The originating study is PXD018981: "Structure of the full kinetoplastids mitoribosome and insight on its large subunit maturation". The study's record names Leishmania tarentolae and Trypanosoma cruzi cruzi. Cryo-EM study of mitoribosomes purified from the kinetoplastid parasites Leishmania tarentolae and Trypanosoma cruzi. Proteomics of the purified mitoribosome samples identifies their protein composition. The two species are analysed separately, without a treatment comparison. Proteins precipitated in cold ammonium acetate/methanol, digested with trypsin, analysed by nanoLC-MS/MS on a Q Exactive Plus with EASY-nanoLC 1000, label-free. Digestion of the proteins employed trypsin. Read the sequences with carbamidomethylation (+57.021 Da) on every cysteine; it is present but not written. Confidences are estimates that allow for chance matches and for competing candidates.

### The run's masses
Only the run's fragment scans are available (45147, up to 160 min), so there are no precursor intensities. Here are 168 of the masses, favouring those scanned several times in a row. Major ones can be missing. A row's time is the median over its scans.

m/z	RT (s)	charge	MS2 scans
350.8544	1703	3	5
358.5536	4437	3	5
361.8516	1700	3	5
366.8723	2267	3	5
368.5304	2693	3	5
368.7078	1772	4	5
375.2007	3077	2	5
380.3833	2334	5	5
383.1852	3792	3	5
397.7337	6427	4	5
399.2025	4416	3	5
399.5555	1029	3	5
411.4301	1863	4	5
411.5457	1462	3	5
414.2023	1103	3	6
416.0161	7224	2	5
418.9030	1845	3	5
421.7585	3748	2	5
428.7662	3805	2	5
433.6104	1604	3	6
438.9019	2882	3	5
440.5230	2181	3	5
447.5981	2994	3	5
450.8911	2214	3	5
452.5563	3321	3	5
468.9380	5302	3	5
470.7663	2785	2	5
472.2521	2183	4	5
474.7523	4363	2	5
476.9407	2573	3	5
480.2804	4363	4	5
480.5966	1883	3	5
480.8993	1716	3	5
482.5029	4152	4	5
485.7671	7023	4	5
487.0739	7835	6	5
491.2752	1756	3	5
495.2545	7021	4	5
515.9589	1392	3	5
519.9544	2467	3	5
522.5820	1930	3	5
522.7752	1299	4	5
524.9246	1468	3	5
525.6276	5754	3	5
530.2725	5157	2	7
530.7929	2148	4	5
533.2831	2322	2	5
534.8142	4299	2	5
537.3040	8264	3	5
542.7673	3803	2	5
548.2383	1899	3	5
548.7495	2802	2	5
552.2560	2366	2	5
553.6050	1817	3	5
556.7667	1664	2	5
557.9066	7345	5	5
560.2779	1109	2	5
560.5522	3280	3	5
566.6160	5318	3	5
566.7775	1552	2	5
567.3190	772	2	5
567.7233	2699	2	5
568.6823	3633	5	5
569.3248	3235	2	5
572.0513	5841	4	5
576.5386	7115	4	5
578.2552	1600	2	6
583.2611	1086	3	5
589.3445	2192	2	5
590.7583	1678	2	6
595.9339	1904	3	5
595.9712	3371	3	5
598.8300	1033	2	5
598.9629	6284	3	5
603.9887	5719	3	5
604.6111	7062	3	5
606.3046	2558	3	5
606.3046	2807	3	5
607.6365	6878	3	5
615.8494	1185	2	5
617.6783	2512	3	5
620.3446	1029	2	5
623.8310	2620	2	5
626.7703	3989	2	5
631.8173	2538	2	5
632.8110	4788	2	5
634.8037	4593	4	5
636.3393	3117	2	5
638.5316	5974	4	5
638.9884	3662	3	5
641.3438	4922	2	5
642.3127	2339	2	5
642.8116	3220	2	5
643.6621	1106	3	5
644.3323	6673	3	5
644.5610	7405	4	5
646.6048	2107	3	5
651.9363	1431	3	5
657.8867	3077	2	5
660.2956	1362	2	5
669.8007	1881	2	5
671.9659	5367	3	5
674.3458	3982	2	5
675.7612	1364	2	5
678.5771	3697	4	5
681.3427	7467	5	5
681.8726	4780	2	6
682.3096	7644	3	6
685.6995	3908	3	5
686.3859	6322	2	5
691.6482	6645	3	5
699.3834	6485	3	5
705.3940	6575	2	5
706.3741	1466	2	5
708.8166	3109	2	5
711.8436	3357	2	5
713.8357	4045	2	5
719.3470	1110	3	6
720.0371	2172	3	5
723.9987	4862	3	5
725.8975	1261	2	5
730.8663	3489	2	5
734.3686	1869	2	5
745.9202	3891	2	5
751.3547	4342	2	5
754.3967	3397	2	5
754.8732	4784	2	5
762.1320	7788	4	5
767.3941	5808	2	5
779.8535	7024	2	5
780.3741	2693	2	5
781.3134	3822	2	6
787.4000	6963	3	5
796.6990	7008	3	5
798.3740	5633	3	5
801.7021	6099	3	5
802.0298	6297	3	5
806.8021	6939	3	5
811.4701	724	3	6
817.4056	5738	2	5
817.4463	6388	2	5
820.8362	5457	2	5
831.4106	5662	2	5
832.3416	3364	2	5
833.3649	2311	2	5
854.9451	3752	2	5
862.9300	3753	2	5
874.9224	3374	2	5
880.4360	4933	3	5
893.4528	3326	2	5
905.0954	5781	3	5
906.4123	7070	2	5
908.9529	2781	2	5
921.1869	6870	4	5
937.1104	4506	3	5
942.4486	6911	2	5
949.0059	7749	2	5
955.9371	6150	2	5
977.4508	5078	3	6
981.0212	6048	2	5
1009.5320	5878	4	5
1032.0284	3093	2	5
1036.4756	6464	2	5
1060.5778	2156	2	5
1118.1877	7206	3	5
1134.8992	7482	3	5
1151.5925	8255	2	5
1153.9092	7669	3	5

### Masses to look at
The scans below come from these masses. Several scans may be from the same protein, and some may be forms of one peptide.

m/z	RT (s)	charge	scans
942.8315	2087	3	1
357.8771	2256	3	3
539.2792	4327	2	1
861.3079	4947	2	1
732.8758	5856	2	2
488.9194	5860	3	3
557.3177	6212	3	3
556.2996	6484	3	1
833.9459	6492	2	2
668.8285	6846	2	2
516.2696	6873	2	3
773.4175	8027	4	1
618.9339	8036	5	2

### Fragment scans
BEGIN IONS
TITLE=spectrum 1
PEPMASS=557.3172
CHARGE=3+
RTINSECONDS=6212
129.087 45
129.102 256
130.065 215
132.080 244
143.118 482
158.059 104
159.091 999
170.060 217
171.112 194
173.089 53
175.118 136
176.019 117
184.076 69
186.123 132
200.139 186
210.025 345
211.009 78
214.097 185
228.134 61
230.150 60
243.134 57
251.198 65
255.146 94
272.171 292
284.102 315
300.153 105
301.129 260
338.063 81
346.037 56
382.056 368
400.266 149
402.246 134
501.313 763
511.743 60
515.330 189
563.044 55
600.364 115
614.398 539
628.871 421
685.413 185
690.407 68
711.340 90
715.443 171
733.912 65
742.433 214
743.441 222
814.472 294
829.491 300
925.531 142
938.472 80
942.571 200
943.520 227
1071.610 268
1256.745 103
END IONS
Peak labels: y1 +R 175.118; y2 +P 272.171; y3 +K 400.266; y4 +T 501.313; y5 +L 614.398; y6 +T 715.443; y7 +N 829.491; y8 +L 942.571; y9 +E 1071.610; y10++ +K 600.364; y11 +G 1256.745; y11++ 628.871; y12++ +I 685.413; y13++ +N 742.433; b2 +WN 301.129; y2-NH3 255.146; y13-NH3++ 733.912; b2-NH3 284.102; b6-NH3 711.340; b8-NH3 938.472; internal-IG-CO 143.118; internal-IG 171.112; internal-GK 186.123; internal-NI-CO 200.139; internal-NI 228.134; internal-TK 230.150; internal-EL 243.134; W immonium 159.091
Assignment: WNIGKELNTLTKPR (0.99)
Source protein: Uncharacterized protein (C4B63_42g44, A0A2V2V5K4, Trypanosoma cruzi)

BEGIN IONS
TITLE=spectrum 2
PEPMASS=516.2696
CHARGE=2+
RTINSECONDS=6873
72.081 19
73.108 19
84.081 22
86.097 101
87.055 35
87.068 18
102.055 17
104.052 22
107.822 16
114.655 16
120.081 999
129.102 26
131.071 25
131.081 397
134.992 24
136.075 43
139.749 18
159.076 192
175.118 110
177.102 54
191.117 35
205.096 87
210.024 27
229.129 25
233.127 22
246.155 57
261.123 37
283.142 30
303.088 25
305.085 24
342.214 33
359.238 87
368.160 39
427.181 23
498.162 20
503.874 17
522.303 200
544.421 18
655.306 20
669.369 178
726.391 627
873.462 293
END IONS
Peak labels: y1 +R 175.118; y2 +A 246.155; y3 +L 359.238; y4 +Y 522.303; y5 +F 669.369; y6 +G 726.391; y7 +F 873.462; b2 +SA 159.076; y2-NH3 229.129; y3-NH3 342.214; a2 131.081; internal-FG-CO 177.102; internal-FG 205.096; internal-GFY 368.160; L/I immonium 86.097; F immonium 120.081; Y immonium 136.075
Assignment: SAFGFYLAR (0.99)
Source protein: Uncharacterized protein (C4B63_42g44, A0A2V2V5K4, Trypanosoma cruzi)

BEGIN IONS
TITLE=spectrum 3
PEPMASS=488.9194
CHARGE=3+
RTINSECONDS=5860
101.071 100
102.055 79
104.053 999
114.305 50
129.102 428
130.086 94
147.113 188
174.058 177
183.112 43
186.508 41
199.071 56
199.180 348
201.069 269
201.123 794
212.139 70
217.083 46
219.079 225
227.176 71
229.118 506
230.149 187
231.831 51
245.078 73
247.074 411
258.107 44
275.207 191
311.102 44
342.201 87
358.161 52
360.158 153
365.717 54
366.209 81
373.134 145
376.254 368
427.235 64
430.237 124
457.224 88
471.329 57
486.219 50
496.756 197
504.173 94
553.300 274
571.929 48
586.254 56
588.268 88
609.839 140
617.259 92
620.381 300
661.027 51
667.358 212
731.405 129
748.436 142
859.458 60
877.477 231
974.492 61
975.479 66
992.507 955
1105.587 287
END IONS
Peak labels: y1 +K 147.113; y2 +K 275.207; y3 +T 376.254; y5 +ML 620.381; y6 +Q 748.436; y7 +E 877.477; y8 +D 992.507; y8++ 496.756; y9 +I 1105.587; y9++ 553.300; y10++ +L 609.839; y11++ +D 667.358; b2 +MD 247.074; b3 +L 360.158; b5 +ID 588.268; y1-H2O 129.102; y1-NH3 130.086; y4-H2O 471.329; y6-NH3 731.405; y6-H2O++ 365.717; y6-NH3++ 366.209; y7-H2O++ 430.237; y8-H2O 974.492; y8-NH3 975.479; a2 219.079; internal-LI-CO 199.180; internal-DL-CO 201.123; internal-TK-H2O 212.139; internal-DE-CO 217.083; internal-LI 227.176; internal-DL 229.118; internal-TK 230.149; internal-DE 245.078; internal-EQ 258.107; internal-DLI 342.201; internal-IDE 358.161; internal-DEQ 373.134; internal-IDEQ 486.219; internal-DEQM 504.173; Q immonium 101.071; E immonium 102.055; M immonium 104.053
Assignment: MDLIDEQMLTKK (0.99)
Source protein: Uncharacterized protein (C4B63_42g44, A0A2V2V5K4, Trypanosoma cruzi)

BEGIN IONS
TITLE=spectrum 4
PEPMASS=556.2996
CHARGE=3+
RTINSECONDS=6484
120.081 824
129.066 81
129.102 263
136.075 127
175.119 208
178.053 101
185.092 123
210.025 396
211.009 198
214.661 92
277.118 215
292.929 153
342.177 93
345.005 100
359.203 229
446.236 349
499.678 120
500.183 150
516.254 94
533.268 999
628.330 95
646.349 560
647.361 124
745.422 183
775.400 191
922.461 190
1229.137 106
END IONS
Peak labels: y1 +R 175.119; y3 +PS 359.203; y4 +S 446.236; y5 +S 533.268; y7 +EL 775.400; y8 +F 922.461; b6 646.349; b7 +V 745.422; y3-NH3 342.177; internal-PS 185.092; internal-FE 277.118; F immonium 120.081
Assignment: VKSFPSVFELSSPSR (0.99)
Source protein: Uncharacterized protein (C4B63_42g44, A0A2V2V5K4, Trypanosoma cruzi)

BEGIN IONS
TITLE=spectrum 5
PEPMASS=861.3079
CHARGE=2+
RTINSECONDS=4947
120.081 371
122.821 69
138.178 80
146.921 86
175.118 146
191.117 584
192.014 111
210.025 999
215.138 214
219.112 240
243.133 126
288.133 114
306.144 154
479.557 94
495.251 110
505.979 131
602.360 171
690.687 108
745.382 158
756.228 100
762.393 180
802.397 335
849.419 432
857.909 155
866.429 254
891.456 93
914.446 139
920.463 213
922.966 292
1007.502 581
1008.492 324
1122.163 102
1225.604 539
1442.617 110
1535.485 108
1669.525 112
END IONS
Peak labels: no ion series assigned
Assignment: unassigned

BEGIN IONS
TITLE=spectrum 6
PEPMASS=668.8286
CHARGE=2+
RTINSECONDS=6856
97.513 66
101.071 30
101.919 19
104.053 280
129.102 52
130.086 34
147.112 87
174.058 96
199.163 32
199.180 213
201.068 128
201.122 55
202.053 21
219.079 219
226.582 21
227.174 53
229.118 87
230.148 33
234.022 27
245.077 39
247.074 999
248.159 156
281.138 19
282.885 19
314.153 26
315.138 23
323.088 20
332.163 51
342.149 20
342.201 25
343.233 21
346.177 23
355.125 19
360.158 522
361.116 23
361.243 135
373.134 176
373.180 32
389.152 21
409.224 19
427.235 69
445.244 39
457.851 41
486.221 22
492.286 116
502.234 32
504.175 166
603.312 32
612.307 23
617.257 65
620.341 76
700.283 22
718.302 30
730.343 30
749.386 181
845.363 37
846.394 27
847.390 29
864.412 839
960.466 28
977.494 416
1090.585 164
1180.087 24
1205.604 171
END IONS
Against scan 3, the neutral mass is about 128.09 Da lighter. The peaks in common include scan 3's b2, b3 and y1. Shifted by that mass: that scan's y3 to 248.159 (y2 here), y5 to 492.286 (y4 here), y6 to 620.341 (y5 here), y7 to 749.386 (y6 here), y8 to 864.412 (y7 here).
Peak labels: y1 +K 147.112; y2 +T 248.159; y3 +L 361.243; y4 +M 492.286; y5 +Q 620.341; y6 +E 749.386; y7 +D 864.412; y8 +I 977.494; y9 +L 1090.585; y10 +D 1205.604; y10++ 603.312; b2 +MD 247.074; b3 +L 360.158; b7 845.363; y1-H2O 129.102; y1-NH3 130.086; y2-H2O 230.148; y3-H2O 343.233; y7-H2O 846.394; y7-NH3 847.390; y8-NH3 960.466; b3-H2O 342.149; a2 219.079; a3 332.163; internal-LI-CO 199.180; internal-DL-CO 201.122; internal-LI 227.174; internal-DL 229.118; internal-DE 245.077; internal-DLI 342.201; internal-MLT 346.177; internal-DEQ-H2O 355.125; internal-DEQ 373.134; internal-IDEQ 486.221; internal-EQML 502.234; internal-DEQM 504.175; Q immonium 101.071; M immonium 104.053
Assignment: MDLIDEQMLTK (0.99)
Source protein: Uncharacterized protein (C4B63_42g44, A0A2V2V5K4, Trypanosoma cruzi)

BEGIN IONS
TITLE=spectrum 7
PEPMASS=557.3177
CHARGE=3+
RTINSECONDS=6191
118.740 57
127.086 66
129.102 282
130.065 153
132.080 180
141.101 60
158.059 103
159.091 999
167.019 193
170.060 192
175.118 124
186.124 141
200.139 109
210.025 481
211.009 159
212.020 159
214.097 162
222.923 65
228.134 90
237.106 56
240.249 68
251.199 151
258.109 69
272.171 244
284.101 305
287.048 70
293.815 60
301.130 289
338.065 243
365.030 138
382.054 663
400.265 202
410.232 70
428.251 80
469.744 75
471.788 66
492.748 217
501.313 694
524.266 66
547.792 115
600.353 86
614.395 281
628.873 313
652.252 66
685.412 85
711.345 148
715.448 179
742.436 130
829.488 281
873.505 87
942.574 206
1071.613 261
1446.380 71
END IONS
The same precursor as scan 1 and at about the same time. Recurring here: that scan's y6, y7, y8, y9, y10++, y11++, y12++ and y13++.
Peak labels: y1 +R 175.118; y2 +P 272.171; y3 +K 400.265; y4 +T 501.313; y5 +L 614.395; y6 +T 715.448; y7 +N 829.488; y8 +L 942.574; y8++ 471.788; y9 +E 1071.613; y10++ +K 600.353; y11++ +G 628.873; y12++ +I 685.412; y13++ +N 742.436; b2 +WN 301.130; b2-NH3 284.101; b6-NH3 711.345; b8-NH3++ 469.744; internal-GK 186.124; internal-NI-CO 200.139; internal-NI 228.134; internal-IGKE 428.251; W immonium 159.091
Assignment: WNIGKELNTLTKPR (0.99)
Source protein: Uncharacterized protein (C4B63_42g44, A0A2V2V5K4, Trypanosoma cruzi)

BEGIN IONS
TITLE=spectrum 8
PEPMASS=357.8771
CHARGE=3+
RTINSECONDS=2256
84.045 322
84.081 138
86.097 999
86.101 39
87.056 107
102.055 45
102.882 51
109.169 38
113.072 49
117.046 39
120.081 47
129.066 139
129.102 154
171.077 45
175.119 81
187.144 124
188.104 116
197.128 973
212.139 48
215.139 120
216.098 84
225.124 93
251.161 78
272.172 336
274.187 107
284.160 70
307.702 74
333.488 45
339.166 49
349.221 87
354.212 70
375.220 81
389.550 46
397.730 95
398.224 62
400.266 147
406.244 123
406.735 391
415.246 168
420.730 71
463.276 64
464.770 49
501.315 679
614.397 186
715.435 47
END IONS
Against scan 1, this peptide measures about 598.32 Da lighter. Recurring here: that scan's y1, y2, y3, y4 and y5.
Peak labels: y1 +R 175.119; y2 +P 272.172; y3 +K 400.266; y4 +T 501.315; y4++ 251.161; y5 +L 614.397; y5++ 307.702; y7++ +NT 415.246; y6-H2O++ 349.221; y7-H2O++ 406.244; y7-NH3++ 406.735; y8-NH3++ 463.276; b2-H2O 225.124; b3-H2O 339.166; a1 102.055; a2 215.139; internal-NT-CO 188.104; internal-NT 216.098; E-H2O immonium 84.045; K-NH3 immonium 84.081; L/I immonium 86.097; N immonium 87.056
Assignment: ELNTLTKPR (0.99)
Source protein: Uncharacterized protein (C4B63_42g44, A0A2V2V5K4, Trypanosoma cruzi)

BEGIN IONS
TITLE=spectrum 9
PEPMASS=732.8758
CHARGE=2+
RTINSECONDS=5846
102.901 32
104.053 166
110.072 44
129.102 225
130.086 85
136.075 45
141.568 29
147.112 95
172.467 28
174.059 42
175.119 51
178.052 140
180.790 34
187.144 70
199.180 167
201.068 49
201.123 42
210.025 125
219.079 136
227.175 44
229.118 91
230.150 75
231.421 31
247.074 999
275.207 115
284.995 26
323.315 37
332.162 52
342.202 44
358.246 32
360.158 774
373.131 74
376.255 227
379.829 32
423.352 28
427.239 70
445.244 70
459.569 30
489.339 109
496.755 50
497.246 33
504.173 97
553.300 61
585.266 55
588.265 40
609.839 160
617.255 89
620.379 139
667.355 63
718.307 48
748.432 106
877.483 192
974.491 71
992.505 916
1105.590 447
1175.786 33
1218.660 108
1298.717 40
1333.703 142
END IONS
The same neutral mass as scan 3, at another charge and at about the same time. The peaks in common include scan 3's y6, y7, y8, y8++, y9, y9++, y10++ and y11++.
Peak labels: y1 +K 147.112; y2 +K 275.207; y3 +T 376.255; y4 +L 489.339; y5 +M 620.379; y6 +Q 748.432; y7 +E 877.483; y8 +D 992.505; y8++ 496.755; y9 +I 1105.590; y9++ 553.300; y10 +L 1218.660; y10++ 609.839; y11 +D 1333.703; y11++ 667.355; b2 +MD 247.074; b3 +L 360.158; b5 +ID 588.265; y1-H2O 129.102; y1-NH3 130.086; y3-H2O 358.246; y8-H2O 974.491; a2 219.079; a3 332.162; internal-LI-CO 199.180; internal-DL-CO 201.123; internal-LI 227.175; internal-DL 229.118; internal-TK 230.150; internal-DLI 342.202; internal-DEQ 373.131; internal-DEQM 504.173; M immonium 104.053
Assignment: MDLIDEQMLTKK (0.99)
Source protein: Uncharacterized protein (C4B63_42g44, A0A2V2V5K4, Trypanosoma cruzi)

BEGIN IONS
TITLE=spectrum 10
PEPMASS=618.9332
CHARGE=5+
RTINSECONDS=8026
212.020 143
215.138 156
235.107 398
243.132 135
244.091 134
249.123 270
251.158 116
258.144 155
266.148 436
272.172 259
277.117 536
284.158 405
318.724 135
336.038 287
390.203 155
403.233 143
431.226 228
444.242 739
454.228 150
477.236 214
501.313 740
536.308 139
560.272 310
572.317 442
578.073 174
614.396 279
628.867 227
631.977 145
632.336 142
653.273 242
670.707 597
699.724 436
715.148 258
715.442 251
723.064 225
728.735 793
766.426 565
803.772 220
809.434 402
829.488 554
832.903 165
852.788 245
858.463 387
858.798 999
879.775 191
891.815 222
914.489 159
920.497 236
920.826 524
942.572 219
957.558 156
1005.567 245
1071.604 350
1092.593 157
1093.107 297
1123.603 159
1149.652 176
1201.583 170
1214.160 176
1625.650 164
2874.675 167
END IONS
Relative to scan 7, the neutral mass is about 1420.70 Da heavier. Recurring here: that scan's y2, y4, y5, y6, y7, y8, y9 and y11++.
Peak labels: y2 +PR 272.172; y4 +TK 501.313; y4++ 251.158; y5 +L 614.396; y6 +T 715.442; y7 +N 829.488; y8 +L 942.572; y9 +E 1071.604; y9++ 536.308; y11++ +GK 628.867; y17++ 1005.567; y17+++ 670.707; y18+++ +S 699.724; y19++ +S 1092.593; y19+++ 728.735; y20+++ +L 766.426; y21+++ +E 809.434; y22+++ +F 858.463; y24+++ +SV 920.497; b2 +SF 235.107; internal-TL 215.138; internal-EL 243.132; internal-FE-CO 249.123; internal-KE 258.144; internal-PSV-H2O 266.148; internal-FE 277.117; internal-PSV 284.158; internal-FEL 390.203; internal-FPSV 431.226; internal-FELS 477.236; internal-PSVFE 560.272; y22+++ isotope 858.798; y24+++ isotope 920.826
Assignment: SFPSVFELSSPSRWNIGKELNTLTKPR (0.99)
Source protein: Uncharacterized protein (C4B63_42g44, A0A2V2V5K4, Trypanosoma cruzi)

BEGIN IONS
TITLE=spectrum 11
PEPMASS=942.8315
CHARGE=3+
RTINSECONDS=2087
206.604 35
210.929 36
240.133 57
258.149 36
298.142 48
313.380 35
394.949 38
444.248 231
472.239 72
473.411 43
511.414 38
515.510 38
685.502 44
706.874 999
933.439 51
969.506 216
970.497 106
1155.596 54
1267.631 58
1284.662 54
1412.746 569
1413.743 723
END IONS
Peak labels: no ion series assigned
Assignment: unidentified

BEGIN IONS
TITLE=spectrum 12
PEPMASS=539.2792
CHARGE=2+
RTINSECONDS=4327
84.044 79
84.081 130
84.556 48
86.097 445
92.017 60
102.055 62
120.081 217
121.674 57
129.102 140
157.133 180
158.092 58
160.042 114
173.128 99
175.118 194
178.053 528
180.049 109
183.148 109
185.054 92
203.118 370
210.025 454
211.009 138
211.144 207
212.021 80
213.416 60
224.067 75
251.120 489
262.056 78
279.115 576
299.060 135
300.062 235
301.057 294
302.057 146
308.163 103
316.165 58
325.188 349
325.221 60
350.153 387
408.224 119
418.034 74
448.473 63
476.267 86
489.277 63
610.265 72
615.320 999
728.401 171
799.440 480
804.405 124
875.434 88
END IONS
Peak labels: y1 +R 175.118; y5 615.320; y5++ 308.163; y6 +I 728.401; y7 +A 799.440; b2 +FM 279.115; b3 +A 350.153; y1-NH3 158.092; a2 251.120; internal-IP-CO 183.148; internal-IP 211.144; Q-NH3 immonium 84.044; L/I immonium 86.097; F immonium 120.081
Assignment: FMAIPQQSR (0.95)
Source protein: Enoyl-CoA delta isomerase 1, mitochondrial (ECC02_011788, A0A7J6XM65, Trypanosoma cruzi)

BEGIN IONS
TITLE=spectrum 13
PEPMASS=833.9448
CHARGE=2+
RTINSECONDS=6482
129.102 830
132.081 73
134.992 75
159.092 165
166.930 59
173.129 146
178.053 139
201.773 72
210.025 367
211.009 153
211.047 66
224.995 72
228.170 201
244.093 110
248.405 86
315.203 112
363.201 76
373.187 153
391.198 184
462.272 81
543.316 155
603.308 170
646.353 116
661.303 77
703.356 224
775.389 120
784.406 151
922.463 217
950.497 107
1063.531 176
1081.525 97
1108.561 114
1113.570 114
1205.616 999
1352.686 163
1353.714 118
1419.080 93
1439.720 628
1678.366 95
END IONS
The same neutral mass as scan 4, in a different charge state and at about the same time. Recurring here: that scan's b6, y7 and y8.
Peak labels: y7 775.389; y8 +F 922.463; y10 +SV 1108.561; y11 +P 1205.616; y11++ 603.308; y12 +F 1352.686; y13 +S 1439.720; y14++ +K 784.406; b2 +VK 228.170; b3 +S 315.203; b4 +F 462.272; b6 +PS 646.353; internal-KSF 363.201
Assignment: VKSFPSVFELSSPSR (0.99)
Source protein: Uncharacterized protein (C4B63_42g44, A0A2V2V5K4, Trypanosoma cruzi)

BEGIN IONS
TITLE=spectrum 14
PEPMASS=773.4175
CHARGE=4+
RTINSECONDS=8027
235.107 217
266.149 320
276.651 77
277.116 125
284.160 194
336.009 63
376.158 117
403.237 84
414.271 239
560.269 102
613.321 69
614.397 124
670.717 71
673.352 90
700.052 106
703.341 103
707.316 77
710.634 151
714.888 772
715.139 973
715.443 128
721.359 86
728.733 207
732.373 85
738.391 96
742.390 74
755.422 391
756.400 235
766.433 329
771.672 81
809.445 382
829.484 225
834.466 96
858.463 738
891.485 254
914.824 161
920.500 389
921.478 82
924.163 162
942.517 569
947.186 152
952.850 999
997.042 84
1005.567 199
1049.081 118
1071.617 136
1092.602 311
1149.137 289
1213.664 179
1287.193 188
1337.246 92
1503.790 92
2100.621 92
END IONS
Same neutral mass as scan 10, at another charge and at about the same time. The peaks in common include that scan's y17++, y17+++, y19++, y19+++, y20+++, y21+++, y22+++ and y24+++.
Peak labels: y5 614.397; y6 +T 715.443; y7 +N 829.484; y9 +EL 1071.617; y17++ 1005.567; y17+++ 670.717; y18++ +S 1049.081; y19++ +S 1092.602; y19+++ 728.733; y20++ +L 1149.137; y20+++ 766.433; y21++ +E 1213.664; y21+++ 809.445; y22++ +F 1287.193; y22+++ 858.463; y23+++ +V 891.485; y24+++ +S 920.500; y25+++ +P 952.850; y25++++ 714.888; b2 +SF 235.107; y17-NH3++ 997.042; internal-PSV-H2O 266.149; internal-FE 277.116; internal-PSV 284.160; internal-PSVFE 560.269; internal-PSVFEL 673.352; y25++++ isotope 715.139
Assignment: SFPSVFELSSPSRWNIGKELNTLTKPR (0.99)
Source protein: Uncharacterized protein (C4B63_42g44, A0A2V2V5K4, Trypanosoma cruzi)

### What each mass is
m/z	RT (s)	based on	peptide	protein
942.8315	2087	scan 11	unlabelled	-
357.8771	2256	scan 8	ELNTLTKPR	Uncharacterized protein (A0A2V2V5K4)
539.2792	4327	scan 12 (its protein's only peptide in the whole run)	FMAIPQQSR	Enoyl-CoA delta isomerase 1, mitochondrial (A0A7J6XM65) (rests on one peptide)
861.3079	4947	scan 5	unlabelled	-
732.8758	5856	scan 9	MDLIDEQMLTKK	Uncharacterized protein (A0A2V2V5K4)
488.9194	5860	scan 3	MDLIDEQMLTKK	Uncharacterized protein (A0A2V2V5K4)
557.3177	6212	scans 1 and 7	WNIGKELNTLTKPR	Uncharacterized protein (A0A2V2V5K4)
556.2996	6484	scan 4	VKSFPSVFELSSPSR	Uncharacterized protein (A0A2V2V5K4)
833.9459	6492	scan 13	VKSFPSVFELSSPSR	Uncharacterized protein (A0A2V2V5K4)
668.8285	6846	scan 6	MDLIDEQMLTK	Uncharacterized protein (A0A2V2V5K4)
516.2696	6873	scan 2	SAFGFYLAR	Uncharacterized protein (A0A2V2V5K4)
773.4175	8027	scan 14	SFPSVFELSSPSRWNIGKELNTLTKPR	Uncharacterized protein (A0A2V2V5K4)
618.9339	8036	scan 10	SFPSVFELSSPSRWNIGKELNTLTKPR	Uncharacterized protein (A0A2V2V5K4)

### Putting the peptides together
- Scans 1, 2, 3, 4, 6, 7, 8, 9, 10, 13 and 14: 7 peptides of Uncharacterized protein (C4B63_42g44, A0A2V2V5K4, Trypanosoma cruzi). These scans cover residues 36-44 and 119-159 of its 172 residues.